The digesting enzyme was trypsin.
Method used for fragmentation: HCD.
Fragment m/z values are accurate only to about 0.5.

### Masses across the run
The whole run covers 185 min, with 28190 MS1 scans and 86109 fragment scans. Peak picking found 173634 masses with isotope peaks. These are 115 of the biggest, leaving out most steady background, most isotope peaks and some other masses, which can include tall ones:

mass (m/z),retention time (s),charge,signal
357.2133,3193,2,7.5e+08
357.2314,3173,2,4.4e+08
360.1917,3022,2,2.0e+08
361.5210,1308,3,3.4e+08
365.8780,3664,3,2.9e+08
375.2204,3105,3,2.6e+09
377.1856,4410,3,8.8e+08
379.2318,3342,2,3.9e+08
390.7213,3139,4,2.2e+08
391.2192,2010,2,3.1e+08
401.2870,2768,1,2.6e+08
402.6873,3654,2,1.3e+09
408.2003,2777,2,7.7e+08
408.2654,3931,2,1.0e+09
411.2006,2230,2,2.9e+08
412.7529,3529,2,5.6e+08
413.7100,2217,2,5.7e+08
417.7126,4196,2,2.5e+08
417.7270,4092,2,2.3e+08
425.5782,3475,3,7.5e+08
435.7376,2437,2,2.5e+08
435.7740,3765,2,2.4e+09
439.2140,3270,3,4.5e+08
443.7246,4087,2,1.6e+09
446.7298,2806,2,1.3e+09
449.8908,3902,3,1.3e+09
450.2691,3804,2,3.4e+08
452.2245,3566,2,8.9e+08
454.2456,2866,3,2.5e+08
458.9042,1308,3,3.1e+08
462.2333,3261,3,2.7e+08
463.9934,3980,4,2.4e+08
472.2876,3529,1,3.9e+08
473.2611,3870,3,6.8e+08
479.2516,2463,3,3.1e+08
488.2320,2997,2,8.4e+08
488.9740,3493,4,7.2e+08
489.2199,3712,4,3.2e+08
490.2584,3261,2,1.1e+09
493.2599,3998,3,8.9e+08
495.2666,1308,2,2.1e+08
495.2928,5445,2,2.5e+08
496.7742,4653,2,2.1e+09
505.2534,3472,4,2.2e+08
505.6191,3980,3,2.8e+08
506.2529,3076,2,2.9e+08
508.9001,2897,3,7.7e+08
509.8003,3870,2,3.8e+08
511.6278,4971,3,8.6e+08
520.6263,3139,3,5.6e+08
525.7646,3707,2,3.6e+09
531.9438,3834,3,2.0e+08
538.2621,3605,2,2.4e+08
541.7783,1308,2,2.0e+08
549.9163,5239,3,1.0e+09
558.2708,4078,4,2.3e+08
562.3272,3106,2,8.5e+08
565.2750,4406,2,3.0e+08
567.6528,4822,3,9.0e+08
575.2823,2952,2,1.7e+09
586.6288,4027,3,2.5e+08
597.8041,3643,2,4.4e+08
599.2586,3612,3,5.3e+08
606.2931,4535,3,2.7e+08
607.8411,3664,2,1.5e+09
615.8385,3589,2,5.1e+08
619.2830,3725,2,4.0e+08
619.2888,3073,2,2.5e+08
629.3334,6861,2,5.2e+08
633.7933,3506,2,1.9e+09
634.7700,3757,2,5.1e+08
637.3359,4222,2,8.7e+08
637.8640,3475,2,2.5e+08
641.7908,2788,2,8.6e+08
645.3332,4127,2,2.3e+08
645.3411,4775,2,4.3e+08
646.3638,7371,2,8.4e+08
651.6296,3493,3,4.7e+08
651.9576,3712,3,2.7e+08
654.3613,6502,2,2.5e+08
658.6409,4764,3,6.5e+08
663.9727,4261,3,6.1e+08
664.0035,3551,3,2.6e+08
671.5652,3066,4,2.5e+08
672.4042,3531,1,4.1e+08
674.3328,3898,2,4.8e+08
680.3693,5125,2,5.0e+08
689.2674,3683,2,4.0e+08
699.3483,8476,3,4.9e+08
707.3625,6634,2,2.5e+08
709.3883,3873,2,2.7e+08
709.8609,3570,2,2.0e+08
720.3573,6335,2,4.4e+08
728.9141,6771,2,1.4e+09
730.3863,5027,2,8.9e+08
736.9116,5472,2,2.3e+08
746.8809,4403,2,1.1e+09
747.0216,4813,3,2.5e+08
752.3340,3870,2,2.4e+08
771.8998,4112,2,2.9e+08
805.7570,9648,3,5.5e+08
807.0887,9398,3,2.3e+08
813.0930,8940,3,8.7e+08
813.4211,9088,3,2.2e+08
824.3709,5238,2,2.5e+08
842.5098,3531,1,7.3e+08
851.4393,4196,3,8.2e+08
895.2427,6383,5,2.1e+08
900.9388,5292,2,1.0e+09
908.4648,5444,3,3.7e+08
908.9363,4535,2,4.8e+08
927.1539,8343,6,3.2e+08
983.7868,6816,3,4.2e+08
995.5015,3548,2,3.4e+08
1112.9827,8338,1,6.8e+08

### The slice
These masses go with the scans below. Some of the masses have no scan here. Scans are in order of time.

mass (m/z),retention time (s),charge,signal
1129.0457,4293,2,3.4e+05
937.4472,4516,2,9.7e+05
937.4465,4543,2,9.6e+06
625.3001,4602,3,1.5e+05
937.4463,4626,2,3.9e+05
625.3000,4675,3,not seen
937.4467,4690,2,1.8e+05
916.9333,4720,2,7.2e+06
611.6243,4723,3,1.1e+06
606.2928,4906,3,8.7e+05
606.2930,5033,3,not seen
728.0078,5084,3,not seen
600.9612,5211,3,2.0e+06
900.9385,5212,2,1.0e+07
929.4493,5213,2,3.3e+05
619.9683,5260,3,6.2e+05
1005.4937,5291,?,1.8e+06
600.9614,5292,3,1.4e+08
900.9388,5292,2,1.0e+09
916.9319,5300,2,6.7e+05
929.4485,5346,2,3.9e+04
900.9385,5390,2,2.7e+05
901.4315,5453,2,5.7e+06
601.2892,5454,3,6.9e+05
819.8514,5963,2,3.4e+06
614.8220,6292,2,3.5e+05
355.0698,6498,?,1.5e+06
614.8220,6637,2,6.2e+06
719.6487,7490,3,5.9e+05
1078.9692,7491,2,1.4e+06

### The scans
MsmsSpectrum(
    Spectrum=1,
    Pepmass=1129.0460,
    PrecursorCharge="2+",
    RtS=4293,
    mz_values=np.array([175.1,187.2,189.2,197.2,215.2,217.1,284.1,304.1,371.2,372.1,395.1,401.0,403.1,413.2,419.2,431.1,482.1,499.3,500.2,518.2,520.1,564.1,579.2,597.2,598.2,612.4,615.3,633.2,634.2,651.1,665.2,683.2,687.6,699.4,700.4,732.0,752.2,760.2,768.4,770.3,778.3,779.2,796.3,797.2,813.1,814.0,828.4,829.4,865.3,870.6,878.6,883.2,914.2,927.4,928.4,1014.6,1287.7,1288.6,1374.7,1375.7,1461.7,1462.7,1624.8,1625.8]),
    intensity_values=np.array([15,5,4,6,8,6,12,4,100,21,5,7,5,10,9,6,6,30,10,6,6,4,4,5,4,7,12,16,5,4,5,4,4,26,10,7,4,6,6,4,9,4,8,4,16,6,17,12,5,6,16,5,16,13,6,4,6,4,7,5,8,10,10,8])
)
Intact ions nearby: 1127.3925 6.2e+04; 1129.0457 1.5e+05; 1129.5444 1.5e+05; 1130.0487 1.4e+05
Possible identities:
- LTSESDYSSEGSSVESLKPVR 0.99
Identified fragments:
y1: 175.1
y3: 371.2
y4: 499.3
y5: 612.4
y6: 699.4
y7: 828.4
y8: 927.4
y9: 1014.6
y12: 1287.7
y13: 1374.7
y14: 1461.7
y15: 1624.8
y15++: 813.1
y16++: 870.6
y17++: 914.2
b2: 215.2
b4: 431.1
b5: 518.2
b6: 633.2
b7: 796.3
b8: 883.2
b2-H2O: 197.2
b3-H2O: 284.1
b4-H2O: 413.2
b6-H2O: 615.3
b7-H2O: 778.3
b8-H2O: 865.3
a2: 187.2
a4: 403.1
a7: 768.4
y3 iso1: 372.1
b6 iso1: 634.2
y6 iso1: 700.4
b7-H2O iso1: 779.2
b7 iso1: 797.2
y8 iso1: 928.4
y12 iso1: 1288.6
y13 iso1: 1375.7
y15 iso1: 1625.8

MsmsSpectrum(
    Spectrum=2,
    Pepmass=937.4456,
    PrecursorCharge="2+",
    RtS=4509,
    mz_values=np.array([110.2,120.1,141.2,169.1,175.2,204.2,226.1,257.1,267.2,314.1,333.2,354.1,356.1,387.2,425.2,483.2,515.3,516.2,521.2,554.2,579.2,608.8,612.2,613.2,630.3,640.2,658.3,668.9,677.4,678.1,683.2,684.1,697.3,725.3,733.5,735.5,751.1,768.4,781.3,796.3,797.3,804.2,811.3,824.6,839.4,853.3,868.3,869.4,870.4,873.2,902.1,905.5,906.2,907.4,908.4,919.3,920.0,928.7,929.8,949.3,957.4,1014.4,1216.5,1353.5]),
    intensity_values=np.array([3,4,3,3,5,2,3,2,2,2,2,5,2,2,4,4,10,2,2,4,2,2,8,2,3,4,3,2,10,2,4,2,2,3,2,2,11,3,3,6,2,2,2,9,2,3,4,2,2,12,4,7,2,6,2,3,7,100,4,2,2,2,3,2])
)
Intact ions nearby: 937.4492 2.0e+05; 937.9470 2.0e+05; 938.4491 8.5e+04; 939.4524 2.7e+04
Possible identities:
- APQQEELPLSSDM(ox)VEK(cam) 0.60
- APQQEELPLSSDM(ox)VE(cam)K 0.15
Positional isomers that this scan does not fully resolve.
Identified fragments under the best match:
y1: 204.2
y2: 333.2
y4: 579.2
y6: 781.3
y7: 868.3
y12++: 725.3
y14++: 853.3
b2: 169.1
b4: 425.2
b5: 554.2
b6: 683.2
b7: 796.3
y5-NH3: 677.4
a2: 141.2
a7: 768.4
parent-H2O++: 928.7
b6 iso1: 684.1
b7 iso1: 797.3
y7 iso1: 869.4

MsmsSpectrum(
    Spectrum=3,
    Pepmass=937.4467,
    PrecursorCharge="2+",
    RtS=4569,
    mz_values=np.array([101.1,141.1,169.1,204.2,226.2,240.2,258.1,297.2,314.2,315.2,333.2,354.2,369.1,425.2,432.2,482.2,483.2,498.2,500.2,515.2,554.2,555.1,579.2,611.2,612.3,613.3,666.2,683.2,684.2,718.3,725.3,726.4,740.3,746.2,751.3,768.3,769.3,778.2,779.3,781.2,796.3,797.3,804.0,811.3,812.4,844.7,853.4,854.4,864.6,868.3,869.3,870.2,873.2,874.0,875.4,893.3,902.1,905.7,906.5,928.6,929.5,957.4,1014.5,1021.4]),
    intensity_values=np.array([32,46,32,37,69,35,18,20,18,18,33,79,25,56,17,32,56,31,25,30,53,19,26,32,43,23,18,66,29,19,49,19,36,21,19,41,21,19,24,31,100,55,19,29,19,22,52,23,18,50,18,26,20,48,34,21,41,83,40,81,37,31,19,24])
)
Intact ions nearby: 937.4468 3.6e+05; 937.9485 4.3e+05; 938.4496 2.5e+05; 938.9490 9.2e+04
Possible identities:
- APQQEELPLSSDM(ox)VEK(cam) 0.65
- APQQEELPLSSDM(ox)VE(cam)K 0.05
Positional isomers that this scan does not fully resolve.
Identified fragments under the best match:
y1: 204.2
y2: 333.2
y3: 432.2
y4: 579.2
y6: 781.2
y7: 868.3
y12++: 725.3
y14++: 853.4
y15++: 902.1
b2: 169.1
b3: 297.2
b4: 425.2
b5: 554.2
b6: 683.2
b7: 796.3
b8: 893.3
y2-H2O: 315.2
b6-NH3: 666.2
b7-NH3: 779.3
b8-H2O: 875.4
a2: 141.1
a7: 768.3
parent-H2O++: 928.6
b5 iso1: 555.1
b6 iso1: 684.2
b7 iso1: 797.3
y7 iso1: 869.3

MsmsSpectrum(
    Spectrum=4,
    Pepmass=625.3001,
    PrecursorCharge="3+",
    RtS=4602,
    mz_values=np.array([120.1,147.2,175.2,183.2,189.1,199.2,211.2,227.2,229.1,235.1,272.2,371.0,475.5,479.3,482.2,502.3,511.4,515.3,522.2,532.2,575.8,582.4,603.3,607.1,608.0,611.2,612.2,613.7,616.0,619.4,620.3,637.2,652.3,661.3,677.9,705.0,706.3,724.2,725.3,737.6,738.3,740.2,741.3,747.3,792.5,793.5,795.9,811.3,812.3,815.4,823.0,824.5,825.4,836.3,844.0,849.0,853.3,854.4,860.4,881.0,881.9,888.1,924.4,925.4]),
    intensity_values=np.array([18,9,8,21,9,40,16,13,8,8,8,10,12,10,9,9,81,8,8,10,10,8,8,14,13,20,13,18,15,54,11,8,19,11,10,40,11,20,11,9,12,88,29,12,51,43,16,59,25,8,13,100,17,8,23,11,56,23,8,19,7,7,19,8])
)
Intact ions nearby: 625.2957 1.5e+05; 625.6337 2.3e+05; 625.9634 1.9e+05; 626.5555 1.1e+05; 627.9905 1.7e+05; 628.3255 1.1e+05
Possible identities:
- (cam)-APQQEELPLSSDM(ox)VEK 0.65
Identified fragments:
y1: 147.2
y4: 522.2
y5: 637.2
y6: 724.2
y7: 811.3
y8: 924.4
y9++: 511.4
b4: 482.2
b5: 611.2
b6: 740.2
b7: 853.3
b9++: 532.2
b10++: 575.8
y6-H2O: 706.3
b7-NH3: 836.3
y6 iso1: 725.3
b6 iso1: 741.3
y7 iso1: 812.3
b7 iso1: 854.4
y8 iso1: 925.4

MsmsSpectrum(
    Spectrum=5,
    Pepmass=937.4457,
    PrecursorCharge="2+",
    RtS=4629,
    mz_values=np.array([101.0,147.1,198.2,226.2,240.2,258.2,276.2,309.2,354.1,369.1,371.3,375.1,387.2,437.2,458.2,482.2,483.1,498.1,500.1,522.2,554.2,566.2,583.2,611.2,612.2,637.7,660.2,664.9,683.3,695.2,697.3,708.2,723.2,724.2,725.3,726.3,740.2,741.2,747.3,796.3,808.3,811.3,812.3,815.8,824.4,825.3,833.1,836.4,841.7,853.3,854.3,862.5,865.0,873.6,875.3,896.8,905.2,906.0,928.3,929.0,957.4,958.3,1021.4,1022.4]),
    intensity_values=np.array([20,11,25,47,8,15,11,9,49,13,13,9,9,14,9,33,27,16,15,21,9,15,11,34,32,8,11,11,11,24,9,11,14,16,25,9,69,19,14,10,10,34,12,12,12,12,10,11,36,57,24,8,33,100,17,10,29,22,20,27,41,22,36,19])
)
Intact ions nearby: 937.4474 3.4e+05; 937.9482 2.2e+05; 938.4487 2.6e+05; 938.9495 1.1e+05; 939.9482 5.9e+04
Possible identities:
- (cam)-APQQEELPLSSDM(ox)VEK 0.90
Identified fragments:
y1: 147.1
y2: 276.2
y3: 375.1
y4: 522.2
y6: 724.2
y7: 811.3
y9: 1021.4
y15++: 873.6
b2: 226.2
b3: 354.1
b4: 482.2
b5: 611.2
b6: 740.2
b7: 853.3
b6-NH3: 723.2
b7-NH3: 836.4
a1: 101.0
a5: 583.2
parent-H2O++: 928.3
b6 iso1: 741.2
y7 iso1: 812.3
b7 iso1: 854.3
y9 iso1: 1022.4

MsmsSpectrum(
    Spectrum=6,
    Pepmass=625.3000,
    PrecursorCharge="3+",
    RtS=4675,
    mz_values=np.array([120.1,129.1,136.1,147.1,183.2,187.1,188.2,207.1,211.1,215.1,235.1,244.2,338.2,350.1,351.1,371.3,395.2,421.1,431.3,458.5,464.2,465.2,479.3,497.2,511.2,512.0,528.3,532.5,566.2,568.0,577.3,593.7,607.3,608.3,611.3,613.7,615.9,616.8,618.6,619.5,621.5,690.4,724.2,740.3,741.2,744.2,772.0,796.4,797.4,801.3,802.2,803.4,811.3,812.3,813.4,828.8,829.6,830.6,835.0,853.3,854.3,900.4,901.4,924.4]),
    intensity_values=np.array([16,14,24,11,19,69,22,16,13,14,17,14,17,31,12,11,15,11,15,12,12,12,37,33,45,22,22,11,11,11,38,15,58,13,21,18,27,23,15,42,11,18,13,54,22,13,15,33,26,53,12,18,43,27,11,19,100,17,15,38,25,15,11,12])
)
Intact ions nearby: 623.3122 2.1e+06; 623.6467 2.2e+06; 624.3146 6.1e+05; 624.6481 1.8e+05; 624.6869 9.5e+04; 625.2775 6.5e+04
Possible identities:
- (cam)-APQQEELPLSSDM(ox)VEK 0.45
- APQQE(cam)ELPLSSDM(ox)VEK 0.05
Positional isomers that this scan does not fully resolve.
Identified fragments under the best match:
y1: 147.1
y6: 724.2
y7: 811.3
y8: 924.4
y9++: 511.2
y10++: 568.0
b5: 611.3
b6: 740.3
b7: 853.3
b9++: 532.5
b4-H2O: 464.2
b1 or y1-H2O: 129.1
b6 iso1: 741.2
y7 iso1: 812.3
b7 iso1: 854.3

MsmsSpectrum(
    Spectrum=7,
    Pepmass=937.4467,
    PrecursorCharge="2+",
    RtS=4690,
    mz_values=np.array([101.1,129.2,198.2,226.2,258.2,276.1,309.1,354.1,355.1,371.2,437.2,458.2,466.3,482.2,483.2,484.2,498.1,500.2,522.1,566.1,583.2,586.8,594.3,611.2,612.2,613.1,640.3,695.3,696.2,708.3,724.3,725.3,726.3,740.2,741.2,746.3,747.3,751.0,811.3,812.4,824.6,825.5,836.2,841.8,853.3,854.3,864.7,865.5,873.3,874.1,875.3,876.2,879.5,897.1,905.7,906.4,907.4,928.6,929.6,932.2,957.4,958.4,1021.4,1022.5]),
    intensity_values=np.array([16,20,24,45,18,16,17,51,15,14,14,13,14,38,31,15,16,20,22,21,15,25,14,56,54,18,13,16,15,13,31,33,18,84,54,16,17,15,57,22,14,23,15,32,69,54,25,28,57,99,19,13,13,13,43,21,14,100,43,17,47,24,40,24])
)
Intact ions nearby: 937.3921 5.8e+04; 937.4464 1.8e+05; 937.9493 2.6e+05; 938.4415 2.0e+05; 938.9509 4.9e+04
Same precursor as scan 5. The peaks in common include scan 5's b6, b7, y2, y4, y6, y7, y9 and y15++.
Possible identities:
- (cam)-APQQEELPLSSDM(ox)VEK 0.90
Identified fragments:
y2: 276.1
y4: 522.1
y6: 724.3
y7: 811.3
y9: 1021.4
y15++: 873.3
b2: 226.2
b3: 354.1
b4: 482.2
b5: 611.2
b6: 740.2
b7: 853.3
y8-H2O: 906.4
a1: 101.1
a2: 198.2
a5: 583.2
parent-H2O++: 928.6
b3 iso1: 355.1
y7 iso1: 812.4
y9 iso1: 1022.5

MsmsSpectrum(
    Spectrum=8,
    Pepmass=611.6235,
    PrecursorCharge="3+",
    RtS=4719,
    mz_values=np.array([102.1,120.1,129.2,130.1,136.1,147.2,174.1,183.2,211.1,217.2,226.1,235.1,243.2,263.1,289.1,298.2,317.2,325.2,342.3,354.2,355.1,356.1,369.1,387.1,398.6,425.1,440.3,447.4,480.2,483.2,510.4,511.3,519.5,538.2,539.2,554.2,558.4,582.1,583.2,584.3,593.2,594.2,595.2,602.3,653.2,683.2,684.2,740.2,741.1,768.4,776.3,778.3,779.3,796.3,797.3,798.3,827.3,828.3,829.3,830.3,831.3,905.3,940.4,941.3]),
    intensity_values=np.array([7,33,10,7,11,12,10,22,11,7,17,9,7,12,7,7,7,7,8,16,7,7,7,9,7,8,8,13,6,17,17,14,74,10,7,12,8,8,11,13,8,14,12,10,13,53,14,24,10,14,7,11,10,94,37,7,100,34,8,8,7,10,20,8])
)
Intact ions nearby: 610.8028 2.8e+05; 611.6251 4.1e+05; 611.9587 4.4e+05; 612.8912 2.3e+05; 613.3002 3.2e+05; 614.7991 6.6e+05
Possible identities:
- APQQEELPLSSDM(diox)VEK 0.85
Identified fragments:
y4: 538.2
y5: 653.2
y6: 740.2
y7: 827.3
y8: 940.4
y9++: 519.5
b4: 425.1
b5: 554.2
b6: 683.2
b7: 796.3
b8++: 447.4
y9-H2O++: 510.4
b7-H2O: 778.3
a7: 768.4
b6 iso1: 684.2
y6 iso1: 741.1
b7 iso1: 797.3
y7 iso1: 828.3
y8 iso1: 941.3

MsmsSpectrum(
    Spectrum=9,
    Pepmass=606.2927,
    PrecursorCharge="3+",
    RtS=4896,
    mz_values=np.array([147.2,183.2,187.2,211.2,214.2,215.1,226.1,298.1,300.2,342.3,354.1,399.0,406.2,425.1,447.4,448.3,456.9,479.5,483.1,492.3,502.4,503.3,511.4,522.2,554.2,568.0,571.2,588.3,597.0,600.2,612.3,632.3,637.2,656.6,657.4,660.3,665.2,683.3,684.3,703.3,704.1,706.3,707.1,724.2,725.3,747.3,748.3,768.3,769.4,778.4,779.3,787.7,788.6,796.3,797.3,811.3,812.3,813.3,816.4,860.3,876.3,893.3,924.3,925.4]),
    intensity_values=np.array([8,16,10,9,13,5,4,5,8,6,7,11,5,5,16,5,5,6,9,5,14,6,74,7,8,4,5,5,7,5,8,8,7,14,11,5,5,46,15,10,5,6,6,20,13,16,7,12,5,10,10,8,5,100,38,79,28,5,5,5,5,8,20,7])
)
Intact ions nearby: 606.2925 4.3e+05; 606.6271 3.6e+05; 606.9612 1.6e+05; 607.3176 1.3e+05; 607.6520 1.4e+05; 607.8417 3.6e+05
Relative to scan 5, this peptide measures about 57.02 Da lighter. Shared peaks include scan 5's y1, y4, y6 and y7. Moved by the same mass: scan 5's b4 to 425.1, b5 to 554.2, b6 to 683.3, b7 to 796.3.
Possible identities:
- APQQEELPLSSDM(ox)VEK 0.99
Identified fragments:
y1: 147.2
y4: 522.2
y5: 637.2
y6: 724.2
y7: 811.3
y7++: 406.2
y8: 924.3
y9++: 511.4
y11++: 632.3
b4: 425.1
b5: 554.2
b6: 683.3
b7: 796.3
b8: 893.3
b8++: 447.4
y6-H2O: 706.3
y9-H2O++: 502.4
b6-H2O: 665.2
b7-H2O: 778.4
b7-NH3: 779.3
b8-NH3: 876.3
a7: 768.3
b6 iso1: 684.3
b7 iso1: 797.3
y7 iso1: 812.3
y8 iso1: 925.4

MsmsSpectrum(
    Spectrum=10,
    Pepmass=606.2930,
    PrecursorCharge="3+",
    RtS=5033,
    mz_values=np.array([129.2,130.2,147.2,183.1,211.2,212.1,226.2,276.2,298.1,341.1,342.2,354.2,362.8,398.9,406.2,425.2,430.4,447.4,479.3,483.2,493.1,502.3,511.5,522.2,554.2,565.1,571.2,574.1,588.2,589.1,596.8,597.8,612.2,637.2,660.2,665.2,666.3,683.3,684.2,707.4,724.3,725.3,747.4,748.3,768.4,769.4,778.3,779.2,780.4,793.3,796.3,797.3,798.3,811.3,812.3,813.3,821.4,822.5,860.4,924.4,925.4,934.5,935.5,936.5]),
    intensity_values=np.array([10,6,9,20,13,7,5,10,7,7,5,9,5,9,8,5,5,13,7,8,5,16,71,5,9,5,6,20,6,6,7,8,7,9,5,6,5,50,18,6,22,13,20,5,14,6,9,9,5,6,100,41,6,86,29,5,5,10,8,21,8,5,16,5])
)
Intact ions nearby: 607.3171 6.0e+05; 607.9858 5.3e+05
The same precursor as scan 9, but 2 min later. Shared peaks include that scan's y1, y4, y5, y6, y7, y7++, y8 and y9++.
Possible identities:
- APQQEELPLSSDM(ox)VEK 0.99
Identified fragments:
y1: 147.2
y2: 276.2
y4: 522.2
y5: 637.2
y6: 724.3
y7: 811.3
y7++: 406.2
y8: 924.4
y9++: 511.5
b4: 425.2
b5: 554.2
b6: 683.3
b7: 796.3
b7++: 398.9
b8++: 447.4
y1-H2O: 129.2
y7-H2O: 793.3
y9-H2O++: 502.3
b6-H2O: 665.2
b7-H2O: 778.3
a7: 768.4
b6 iso1: 684.2
b7 iso1: 797.3
y7 iso1: 812.3
y8 iso1: 925.4

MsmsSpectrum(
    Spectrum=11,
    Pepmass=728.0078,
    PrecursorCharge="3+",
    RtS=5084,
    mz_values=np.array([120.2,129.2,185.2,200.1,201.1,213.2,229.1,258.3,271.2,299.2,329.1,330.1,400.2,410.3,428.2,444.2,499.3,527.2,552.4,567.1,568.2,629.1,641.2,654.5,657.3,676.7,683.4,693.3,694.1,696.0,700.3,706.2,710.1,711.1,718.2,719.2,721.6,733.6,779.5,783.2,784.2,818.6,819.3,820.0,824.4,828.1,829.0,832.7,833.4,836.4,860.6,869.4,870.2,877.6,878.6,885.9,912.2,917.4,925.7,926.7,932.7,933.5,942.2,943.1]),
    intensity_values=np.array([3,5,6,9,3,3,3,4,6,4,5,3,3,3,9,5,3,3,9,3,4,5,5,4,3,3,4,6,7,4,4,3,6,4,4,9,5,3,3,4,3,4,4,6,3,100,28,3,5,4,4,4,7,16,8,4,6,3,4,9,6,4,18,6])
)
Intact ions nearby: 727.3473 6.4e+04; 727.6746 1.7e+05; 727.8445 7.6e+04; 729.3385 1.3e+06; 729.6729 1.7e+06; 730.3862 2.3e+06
Possible identities:
- AGAVEVPGDC(cam)VPSEGDYRFR with an M+1 precursor 0.90
Identified fragments:
y4: 641.2
y11++: 693.3
y14++: 828.1
y14+++: 552.4
y15++: 877.6
b2: 129.2
b3: 200.1
b4: 299.2
b5: 428.2
b6: 527.2
y16++ or y7: 942.2
imm(F): 120.2

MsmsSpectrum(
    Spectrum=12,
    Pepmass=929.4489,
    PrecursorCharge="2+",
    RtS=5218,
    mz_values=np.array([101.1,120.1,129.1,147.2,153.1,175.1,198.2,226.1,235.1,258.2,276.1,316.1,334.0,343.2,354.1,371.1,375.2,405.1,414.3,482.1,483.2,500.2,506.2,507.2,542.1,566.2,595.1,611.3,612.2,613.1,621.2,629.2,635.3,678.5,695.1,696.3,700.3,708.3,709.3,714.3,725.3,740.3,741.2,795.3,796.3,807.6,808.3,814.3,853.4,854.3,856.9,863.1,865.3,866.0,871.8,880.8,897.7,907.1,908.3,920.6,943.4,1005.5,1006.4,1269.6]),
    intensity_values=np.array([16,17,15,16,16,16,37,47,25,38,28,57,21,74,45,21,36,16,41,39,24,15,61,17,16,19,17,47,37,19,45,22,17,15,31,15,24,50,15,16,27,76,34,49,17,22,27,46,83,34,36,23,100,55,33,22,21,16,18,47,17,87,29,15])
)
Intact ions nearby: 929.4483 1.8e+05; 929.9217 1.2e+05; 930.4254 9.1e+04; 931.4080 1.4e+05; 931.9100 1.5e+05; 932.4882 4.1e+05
Compared with scan 5, this peptide measures about 15.99 Da lighter. Shared peaks include that scan's b3, b4, b5, b6, b7, y1, y2 and y3. Shifted by that mass, divided by the ion's charge: scan 5's y4 to 506.2, y6 to 708.3, y7 to 795.3, y9 to 1005.5, y15++ to 865.3.
Possible identities:
- (cam)-APQQEELPLSSDMVEK 0.90
Identified fragments:
y1: 147.2
y2: 276.1
y3: 375.2
y4: 506.2
y5: 621.2
y6: 708.3
y7: 795.3
y8: 908.3
y9: 1005.5
y15++: 865.3
b1: 129.1
b2: 226.1
b3: 354.1
b4: 482.1
b5: 611.3
b6: 740.3
b7: 853.4
a1: 101.1
a2: 198.2
parent-H2O++: 920.6
y4 iso1: 507.2
y6 iso1: 709.3
b6 iso1: 741.2
y7 iso1: 796.3
b7 iso1: 854.3
y9 iso1: 1006.4

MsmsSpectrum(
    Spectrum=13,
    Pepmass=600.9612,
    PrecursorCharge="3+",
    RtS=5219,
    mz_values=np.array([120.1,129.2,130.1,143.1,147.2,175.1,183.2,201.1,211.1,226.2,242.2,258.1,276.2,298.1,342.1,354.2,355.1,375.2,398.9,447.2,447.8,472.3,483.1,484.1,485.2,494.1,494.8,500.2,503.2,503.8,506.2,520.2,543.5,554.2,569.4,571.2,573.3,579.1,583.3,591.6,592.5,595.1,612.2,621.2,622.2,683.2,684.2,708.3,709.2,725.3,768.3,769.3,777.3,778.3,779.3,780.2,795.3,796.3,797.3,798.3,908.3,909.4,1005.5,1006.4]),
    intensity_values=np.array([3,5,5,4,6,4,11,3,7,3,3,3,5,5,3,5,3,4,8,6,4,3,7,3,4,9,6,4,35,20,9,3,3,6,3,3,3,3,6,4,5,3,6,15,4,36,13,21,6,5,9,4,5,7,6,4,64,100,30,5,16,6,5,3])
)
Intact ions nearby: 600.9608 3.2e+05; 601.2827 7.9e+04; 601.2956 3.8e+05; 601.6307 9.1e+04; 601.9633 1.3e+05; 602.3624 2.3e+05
Relative to scan 12, this peptide measures about 57.02 Da lighter. Recurring here: scan 12's y2, y3, y4, y5, y6, y7, y8 and y9. Moved by the same mass: scan 12's b5 to 554.2, b6 to 683.2, b7 to 796.3.
Possible identities:
- APQQEELPLSSDMVEK 0.99
Identified fragments:
y1: 147.2
y2: 276.2
y3: 375.2
y4: 506.2
y5: 621.2
y6: 708.3
y7: 795.3
y8: 908.3
y9: 1005.5
y9++: 503.2
b5: 554.2
b6: 683.2
b7: 796.3
b8++: 447.2
b9++: 503.8
y2-H2O: 258.1
y7-H2O: 777.3
y9-H2O++: 494.1
a7: 768.3
y5 iso1: 622.2
b6 iso1: 684.2
y6 iso1: 709.2
b7 iso1: 797.3
y8 iso1: 909.4

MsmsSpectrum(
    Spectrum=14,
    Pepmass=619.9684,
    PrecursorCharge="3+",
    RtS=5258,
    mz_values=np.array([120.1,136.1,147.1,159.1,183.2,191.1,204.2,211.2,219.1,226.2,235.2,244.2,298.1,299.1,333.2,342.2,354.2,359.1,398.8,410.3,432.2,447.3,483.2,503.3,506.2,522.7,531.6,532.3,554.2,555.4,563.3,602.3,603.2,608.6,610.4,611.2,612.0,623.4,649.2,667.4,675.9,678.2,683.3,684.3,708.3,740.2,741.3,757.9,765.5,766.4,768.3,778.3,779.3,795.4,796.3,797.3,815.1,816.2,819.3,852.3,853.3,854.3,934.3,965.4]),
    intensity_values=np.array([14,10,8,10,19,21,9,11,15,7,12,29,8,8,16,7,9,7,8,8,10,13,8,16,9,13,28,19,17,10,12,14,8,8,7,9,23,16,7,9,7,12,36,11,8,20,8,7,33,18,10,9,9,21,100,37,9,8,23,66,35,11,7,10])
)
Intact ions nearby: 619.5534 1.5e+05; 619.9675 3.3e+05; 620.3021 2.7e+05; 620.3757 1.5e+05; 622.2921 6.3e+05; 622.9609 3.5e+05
Possible identities:
- APQQEELPLSSDMVEK(cam) 0.45
- APQQEELPLSSDMVE(cam)K 0.30
Positional isomers that this scan does not fully resolve.
Identified fragments under the best match:
y1: 204.2
y2: 333.2
y3: 432.2
y4: 563.3
y5: 678.2
y6: 765.5
y7: 852.3
y8: 965.4
y8++: 483.2
y9++: 531.6
b5: 554.2
b6: 683.3
b6++: 342.2
b7: 796.3
b8++: 447.3
y12-H2O++: 708.3
b7-NH3: 779.3
a7: 768.3
b6 iso1: 684.3
y6 iso1: 766.4
b7 iso1: 797.3
y7 iso1: 853.3

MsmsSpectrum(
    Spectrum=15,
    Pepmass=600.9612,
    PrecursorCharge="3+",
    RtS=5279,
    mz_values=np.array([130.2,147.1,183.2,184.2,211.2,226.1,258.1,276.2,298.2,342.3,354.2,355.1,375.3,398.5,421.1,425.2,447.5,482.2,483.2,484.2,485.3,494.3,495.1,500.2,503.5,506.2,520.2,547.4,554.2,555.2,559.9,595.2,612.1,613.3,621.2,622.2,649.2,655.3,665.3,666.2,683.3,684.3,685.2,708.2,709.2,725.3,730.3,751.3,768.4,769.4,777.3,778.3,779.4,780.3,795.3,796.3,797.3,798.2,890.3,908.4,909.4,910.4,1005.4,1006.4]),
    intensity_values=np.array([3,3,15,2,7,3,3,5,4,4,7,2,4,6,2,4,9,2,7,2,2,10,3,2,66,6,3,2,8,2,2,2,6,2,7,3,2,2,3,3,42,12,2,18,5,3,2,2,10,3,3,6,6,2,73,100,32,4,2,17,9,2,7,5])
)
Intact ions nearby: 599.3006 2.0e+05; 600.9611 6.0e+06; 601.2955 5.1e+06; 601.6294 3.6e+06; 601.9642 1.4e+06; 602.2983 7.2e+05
The same precursor as scan 13. Recurring here: scan 13's y3, y4, y5, y6, y7, y8, y9 and y9++.
Possible identities:
- APQQEELPLSSDMVEK 0.99
Identified fragments:
y1: 147.1
y2: 276.2
y3: 375.3
y4: 506.2
y5: 621.2
y6: 708.2
y7: 795.3
y8: 908.4
y9: 1005.4
y9++: 503.5
y10++: 559.9
b4: 425.2
b5: 554.2
b6: 683.3
b7: 796.3
b8++: 447.5
y2-H2O: 258.1
y7-H2O: 777.3
y9-H2O++: 494.3
b6-H2O: 665.3
b6-NH3: 666.2
a7: 768.4
b5 iso1: 555.2
y5 iso1: 622.2
b6 iso1: 684.3
y6 iso1: 709.2
b7 iso1: 797.3
y8 iso1: 909.4

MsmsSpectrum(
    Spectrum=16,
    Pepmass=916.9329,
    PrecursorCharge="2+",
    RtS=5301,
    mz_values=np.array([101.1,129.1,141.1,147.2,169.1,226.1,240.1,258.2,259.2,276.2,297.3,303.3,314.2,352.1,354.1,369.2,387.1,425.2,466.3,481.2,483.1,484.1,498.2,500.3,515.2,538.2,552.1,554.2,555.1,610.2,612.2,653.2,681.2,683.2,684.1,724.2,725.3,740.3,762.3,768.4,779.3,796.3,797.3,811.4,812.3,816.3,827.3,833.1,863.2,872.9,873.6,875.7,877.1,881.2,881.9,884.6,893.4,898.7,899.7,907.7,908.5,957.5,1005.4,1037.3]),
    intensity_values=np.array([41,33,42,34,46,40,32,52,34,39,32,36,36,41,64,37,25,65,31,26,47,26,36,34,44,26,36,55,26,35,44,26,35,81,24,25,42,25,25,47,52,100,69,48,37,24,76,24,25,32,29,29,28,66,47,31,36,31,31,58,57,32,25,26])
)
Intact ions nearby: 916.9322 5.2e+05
The same neutral mass as scan 8, in a different charge state, but 10 min later. Recurring here: that scan's b4, b5, b6, b7, y4, y5, y6 and y7.
Possible identities:
- APQQEELPLSSDM(diox)VEK 0.85
Identified fragments:
y1: 147.2
y2: 276.2
y4: 538.2
y5: 653.2
y6: 740.3
y7: 827.3
y9: 1037.3
y14++: 833.1
b2: 169.1
b3: 297.3
b4: 425.2
b5: 554.2
b6: 683.2
b7: 796.3
b8: 893.4
y1-H2O: 129.1
b7-NH3: 779.3
a2: 141.1
parent-H2O++: 907.7
b5 iso1: 555.1
b6 iso1: 684.1

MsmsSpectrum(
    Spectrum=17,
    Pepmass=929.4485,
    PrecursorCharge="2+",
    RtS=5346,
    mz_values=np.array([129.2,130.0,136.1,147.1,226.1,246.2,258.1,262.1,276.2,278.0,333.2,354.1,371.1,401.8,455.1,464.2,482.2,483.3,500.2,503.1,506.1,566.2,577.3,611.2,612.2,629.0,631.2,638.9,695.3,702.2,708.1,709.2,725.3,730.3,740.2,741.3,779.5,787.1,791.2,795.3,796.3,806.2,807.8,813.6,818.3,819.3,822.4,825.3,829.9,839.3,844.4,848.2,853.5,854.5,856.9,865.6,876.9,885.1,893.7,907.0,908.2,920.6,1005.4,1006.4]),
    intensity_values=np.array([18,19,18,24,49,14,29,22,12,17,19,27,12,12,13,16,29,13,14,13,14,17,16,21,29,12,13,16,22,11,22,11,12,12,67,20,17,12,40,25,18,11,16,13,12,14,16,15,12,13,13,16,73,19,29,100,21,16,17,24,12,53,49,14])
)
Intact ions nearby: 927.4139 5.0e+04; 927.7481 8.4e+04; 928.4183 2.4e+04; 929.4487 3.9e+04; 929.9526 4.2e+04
The same precursor as scan 12, but 2 min later. The peaks in common include scan 12's b6, b7, y1, y2, y4, y7, y9 and y15++.
Possible identities:
- (cam)-APQQEELPLSSDMVEK 0.90
Identified fragments:
y1: 147.1
y2: 276.2
y4: 506.1
y7: 795.3
y9: 1005.4
y15++: 865.6
b2: 226.1
b3: 354.1
b4: 482.2
b5: 611.2
b6: 740.2
b7: 853.5
y1-NH3: 130.0
y2-H2O: 258.1
b4-H2O: 464.2
parent-H2O++: 920.6
b6 iso1: 741.3
b7 iso1: 854.5
y9 iso1: 1006.4

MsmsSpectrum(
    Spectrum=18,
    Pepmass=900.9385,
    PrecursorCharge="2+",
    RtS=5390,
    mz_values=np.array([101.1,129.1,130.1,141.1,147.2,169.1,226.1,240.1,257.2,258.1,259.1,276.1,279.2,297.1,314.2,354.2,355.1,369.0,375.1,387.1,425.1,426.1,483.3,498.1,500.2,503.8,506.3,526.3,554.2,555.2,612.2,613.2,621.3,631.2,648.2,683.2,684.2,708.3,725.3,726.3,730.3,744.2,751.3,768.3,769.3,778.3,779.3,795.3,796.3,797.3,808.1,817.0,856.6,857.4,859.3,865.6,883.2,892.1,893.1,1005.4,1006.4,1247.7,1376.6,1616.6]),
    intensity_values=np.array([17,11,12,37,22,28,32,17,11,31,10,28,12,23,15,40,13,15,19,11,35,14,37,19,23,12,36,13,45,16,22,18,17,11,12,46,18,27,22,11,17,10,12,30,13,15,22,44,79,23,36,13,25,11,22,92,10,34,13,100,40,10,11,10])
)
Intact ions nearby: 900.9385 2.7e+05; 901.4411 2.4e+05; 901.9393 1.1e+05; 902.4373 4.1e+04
Same neutral mass as scan 13, in a different charge state, but 3 min later. Recurring here: that scan's y1, y2, y3, y4, y5, y6, y7 and y9.
Possible identities:
- APQQEELPLSSDMVEK 0.99
Identified fragments:
y1: 147.2
y2: 276.1
y3: 375.1
y4: 506.3
y5: 621.3
y6: 708.3
y7: 795.3
y9: 1005.4
y11: 1247.7
y12: 1376.6
y14++: 817.0
y15++: 865.6
b2: 169.1
b3: 297.1
b4: 425.1
b5: 554.2
b6: 683.2
b7: 796.3
y1-H2O: 129.1
y2-H2O: 258.1
y14-H2O++: 808.1
b3-H2O: 279.2
b7-NH3: 779.3
a2: 141.1
a5: 526.3
a7: 768.3
b7-H2O or y7-NH3: 778.3
parent-H2O++: 892.1
b5 iso1: 555.2
b6 iso1: 684.2
b7 iso1: 797.3

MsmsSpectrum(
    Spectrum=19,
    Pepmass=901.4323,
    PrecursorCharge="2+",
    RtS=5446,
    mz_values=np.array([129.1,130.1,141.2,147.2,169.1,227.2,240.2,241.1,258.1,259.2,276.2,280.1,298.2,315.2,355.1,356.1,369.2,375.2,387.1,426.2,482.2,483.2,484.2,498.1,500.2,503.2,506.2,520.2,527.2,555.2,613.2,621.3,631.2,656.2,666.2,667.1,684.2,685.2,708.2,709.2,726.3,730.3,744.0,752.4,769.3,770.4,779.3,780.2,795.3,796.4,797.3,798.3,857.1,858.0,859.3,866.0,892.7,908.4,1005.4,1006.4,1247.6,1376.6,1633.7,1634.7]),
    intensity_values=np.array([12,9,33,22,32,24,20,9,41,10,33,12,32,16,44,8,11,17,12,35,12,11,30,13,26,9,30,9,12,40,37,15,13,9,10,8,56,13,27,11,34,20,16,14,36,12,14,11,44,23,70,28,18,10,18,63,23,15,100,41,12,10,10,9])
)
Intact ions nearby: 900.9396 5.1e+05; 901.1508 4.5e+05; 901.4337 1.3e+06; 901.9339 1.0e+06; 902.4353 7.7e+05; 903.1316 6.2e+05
Against scan 18, this peptide measures about 0.99 Da heavier. Recurring here: that scan's y4, y5, y6, y7, y9, y11, y12 and y15++.
Possible identities:
- APQ(deam)QEELPLSSDMVEK 0.98
Identified fragments:
y1: 147.2
y2: 276.2
y3: 375.2
y4: 506.2
y5: 621.3
y6: 708.2
y7: 795.3
y8: 908.4
y9: 1005.4
y9++: 503.2
y11: 1247.6
y12: 1376.6
y14: 1633.7
y15++: 866.0
b2: 169.1
b3: 298.2
b4: 426.2
b5: 555.2
b6: 684.2
b7: 797.3
y1-H2O: 129.1
y2-H2O: 258.1
y13-H2O++: 744.0
b3-H2O: 280.1
b6-H2O: 666.2
b7-H2O: 779.3
a2: 141.2
a5: 527.2
a6: 656.2
a7: 769.3
parent-H2O++: 892.7
b6 iso1: 685.2
y6 iso1: 709.2
y7 iso1: 796.4
b7 iso1: 798.3
y9 iso1: 1006.4
y14 iso1: 1634.7

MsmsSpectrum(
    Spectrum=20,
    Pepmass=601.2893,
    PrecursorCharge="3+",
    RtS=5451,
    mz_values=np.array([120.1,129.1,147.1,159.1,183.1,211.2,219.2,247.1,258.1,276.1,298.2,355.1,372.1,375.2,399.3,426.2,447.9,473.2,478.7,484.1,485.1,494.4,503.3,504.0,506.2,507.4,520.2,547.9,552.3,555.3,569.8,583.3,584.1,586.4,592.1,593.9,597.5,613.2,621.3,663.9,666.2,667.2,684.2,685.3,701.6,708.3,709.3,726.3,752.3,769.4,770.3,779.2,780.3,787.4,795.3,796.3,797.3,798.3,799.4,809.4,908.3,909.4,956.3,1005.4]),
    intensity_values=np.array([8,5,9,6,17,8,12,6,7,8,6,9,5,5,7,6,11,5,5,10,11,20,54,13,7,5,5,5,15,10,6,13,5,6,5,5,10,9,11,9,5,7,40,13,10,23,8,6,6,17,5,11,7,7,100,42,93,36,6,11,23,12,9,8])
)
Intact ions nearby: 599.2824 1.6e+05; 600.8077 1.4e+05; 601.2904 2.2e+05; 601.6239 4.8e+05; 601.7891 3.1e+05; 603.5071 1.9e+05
Same neutral mass as scan 19, in a different charge state and at about the same time. Shared peaks include scan 19's y3, y4, y5, y6, y7, y8, y9 and y9++.
Possible identities:
- APQ(deam)QEELPLSSDMVEK 0.75
- APQQ(deam)EELPLSSDMVEK 0.20
Positional isomers that this scan does not fully resolve.
Identified fragments under the best match:
y1: 147.1
y2: 276.1
y3: 375.2
y4: 506.2
y5: 621.3
y6: 708.3
y6++: 355.1
y7: 795.3
y8: 908.3
y9: 1005.4
y9++: 503.3
b3: 298.2
b4: 426.2
b5: 555.3
b6: 684.2
b7: 797.3
b8++: 447.9
b10++: 547.9
y1-H2O: 129.1
y2-H2O: 258.1
y9-H2O++: 494.4
b6-H2O: 666.2
b6-NH3: 667.2
b7-H2O: 779.2
a7: 769.4
b6 iso1: 685.3
y6 iso1: 709.3
y7 iso1: 796.3
b7 iso1: 798.3
y8 iso1: 909.4

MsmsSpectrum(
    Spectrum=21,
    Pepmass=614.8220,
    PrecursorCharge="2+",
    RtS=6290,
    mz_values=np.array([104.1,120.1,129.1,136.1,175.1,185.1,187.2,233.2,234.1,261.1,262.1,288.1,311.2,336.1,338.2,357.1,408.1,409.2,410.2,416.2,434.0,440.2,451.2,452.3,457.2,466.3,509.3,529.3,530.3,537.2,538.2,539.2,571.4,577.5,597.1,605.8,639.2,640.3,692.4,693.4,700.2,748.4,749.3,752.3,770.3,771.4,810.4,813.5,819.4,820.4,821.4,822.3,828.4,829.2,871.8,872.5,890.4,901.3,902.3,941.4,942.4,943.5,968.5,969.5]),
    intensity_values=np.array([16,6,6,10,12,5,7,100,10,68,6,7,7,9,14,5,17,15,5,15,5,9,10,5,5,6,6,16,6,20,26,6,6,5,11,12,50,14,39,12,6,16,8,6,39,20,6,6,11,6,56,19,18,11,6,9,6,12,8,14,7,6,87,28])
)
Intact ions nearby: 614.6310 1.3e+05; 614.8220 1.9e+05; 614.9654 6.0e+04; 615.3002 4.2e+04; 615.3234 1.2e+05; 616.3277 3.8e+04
Possible identities:
- PYFEYLQIR 0.99
Identified fragments:
y1: 175.1
y2: 288.1
y3: 416.2
y4: 529.3
y5: 692.4
y6: 821.4
y7: 968.5
b2: 261.1
b3: 408.1
b4: 537.2
b5: 700.2
b6: 813.5
b7: 941.4
a2: 233.2
a4: 509.3
parent-H2O++: 605.8
imm(F): 120.1
imm(Y): 136.1
y4 iso1: 530.3
y5 iso1: 693.4
y6 iso1: 822.3
b7 iso1: 942.4
y7 iso1: 969.5

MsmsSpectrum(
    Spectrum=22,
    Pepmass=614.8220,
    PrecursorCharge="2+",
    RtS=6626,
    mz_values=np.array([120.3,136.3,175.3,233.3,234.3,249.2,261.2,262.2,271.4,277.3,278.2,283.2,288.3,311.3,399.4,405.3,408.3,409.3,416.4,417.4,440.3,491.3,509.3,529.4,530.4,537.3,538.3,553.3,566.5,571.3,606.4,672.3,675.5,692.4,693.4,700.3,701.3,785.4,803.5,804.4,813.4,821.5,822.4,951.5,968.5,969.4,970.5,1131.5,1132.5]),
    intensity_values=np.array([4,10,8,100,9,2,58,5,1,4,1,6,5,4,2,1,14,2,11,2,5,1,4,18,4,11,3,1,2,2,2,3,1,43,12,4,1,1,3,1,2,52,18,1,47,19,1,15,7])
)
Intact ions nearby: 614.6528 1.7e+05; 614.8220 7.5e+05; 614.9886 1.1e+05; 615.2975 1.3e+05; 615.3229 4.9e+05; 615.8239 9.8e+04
Same precursor as scan 21, but 6 min later. The peaks in common include scan 21's b5, y1, y2, y3, y4, y5, y6 and y7.
Possible identities:
- PYFEYLQIR 0.99
Identified fragments:
y1: 175.3
y2: 288.3
y3: 416.4
y4: 529.4
y5: 692.4
y6: 821.5
y7: 968.5
y8: 1131.5
b2: 261.2
b3: 408.3
b4: 537.3
b5: 700.3
y6-H2O: 803.5
a2: 233.3
a4: 509.3
a5: 672.3
imm(F): 120.3
imm(Y): 136.3
b3 iso1: 409.3
y3 iso1: 417.4
y4 iso1: 530.4
b4 iso1: 538.3
y5 iso1: 693.4
b5 iso1: 701.3
y6 iso1: 822.4
y7 iso1: 969.4
y8 iso1: 1132.5

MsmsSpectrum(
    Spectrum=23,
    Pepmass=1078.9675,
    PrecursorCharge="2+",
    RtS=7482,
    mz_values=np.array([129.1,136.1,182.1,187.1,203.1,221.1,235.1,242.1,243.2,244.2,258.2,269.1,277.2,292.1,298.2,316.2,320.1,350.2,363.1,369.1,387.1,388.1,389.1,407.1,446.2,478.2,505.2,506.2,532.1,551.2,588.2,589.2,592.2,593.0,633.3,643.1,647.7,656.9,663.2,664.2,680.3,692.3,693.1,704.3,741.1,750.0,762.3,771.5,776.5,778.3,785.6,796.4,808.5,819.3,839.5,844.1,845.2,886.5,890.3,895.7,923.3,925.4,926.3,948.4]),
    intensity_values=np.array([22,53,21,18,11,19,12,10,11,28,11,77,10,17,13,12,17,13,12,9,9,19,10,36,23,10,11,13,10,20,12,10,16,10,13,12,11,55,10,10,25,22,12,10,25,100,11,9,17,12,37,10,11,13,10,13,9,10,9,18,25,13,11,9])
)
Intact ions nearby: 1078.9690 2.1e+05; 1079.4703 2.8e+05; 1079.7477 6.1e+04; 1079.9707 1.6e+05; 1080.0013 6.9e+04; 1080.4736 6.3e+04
Possible identities:
- DSGQYEKDFLEADAYGVSY 0.99
Identified fragments:
y1: 182.1
y2: 269.1
y5: 588.2
b2: 203.1
b4: 388.1
b5: 551.2
b6: 680.3
b8: 923.3
b11++: 656.9
b13++: 750.0
b14++: 785.6
y3-H2O: 350.2
b3-H2O: 242.1
b6-NH3: 663.2
imm(Y): 136.1

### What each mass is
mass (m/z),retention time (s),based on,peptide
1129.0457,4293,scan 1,LTSESDYSSEGSSVESLKPVR
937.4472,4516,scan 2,APQQEELPLSSDM(ox)VEK(cam) (uncertain)
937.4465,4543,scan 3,APQQEELPLSSDM(ox)VEK(cam) (uncertain)
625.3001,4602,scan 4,(cam)-APQQEELPLSSDM(ox)VEK (uncertain)
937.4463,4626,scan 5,(cam)-APQQEELPLSSDM(ox)VEK
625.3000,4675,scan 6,(cam)-APQQEELPLSSDM(ox)VEK (only a guess)
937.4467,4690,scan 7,(cam)-APQQEELPLSSDM(ox)VEK
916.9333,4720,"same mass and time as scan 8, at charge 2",APQQEELPLSSDM(diox)VEK
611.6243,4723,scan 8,APQQEELPLSSDM(diox)VEK
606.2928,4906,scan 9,APQQEELPLSSDM(ox)VEK
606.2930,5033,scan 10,APQQEELPLSSDM(ox)VEK
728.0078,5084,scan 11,AGAVEVPGDC(cam)VPSEGDYRFR with an M+1 precursor
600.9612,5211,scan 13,APQQEELPLSSDMVEK
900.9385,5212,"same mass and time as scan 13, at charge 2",APQQEELPLSSDMVEK
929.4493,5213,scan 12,(cam)-APQQEELPLSSDMVEK
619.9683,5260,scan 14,APQQEELPLSSDMVEK(cam) (only a guess)
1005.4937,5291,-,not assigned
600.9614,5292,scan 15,APQQEELPLSSDMVEK
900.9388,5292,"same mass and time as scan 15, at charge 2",APQQEELPLSSDMVEK
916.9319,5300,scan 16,APQQEELPLSSDM(diox)VEK
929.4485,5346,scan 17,(cam)-APQQEELPLSSDMVEK
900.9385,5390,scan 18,APQQEELPLSSDMVEK
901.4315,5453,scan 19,APQ(deam)QEELPLSSDMVEK
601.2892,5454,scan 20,APQ(deam)QEELPLSSDMVEK (site uncertain)
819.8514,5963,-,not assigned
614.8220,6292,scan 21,PYFEYLQIR
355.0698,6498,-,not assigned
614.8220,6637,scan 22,PYFEYLQIR
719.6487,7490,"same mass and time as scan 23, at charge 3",DSGQYEKDFLEADAYGVSY
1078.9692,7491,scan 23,DSGQYEKDFLEADAYGVSY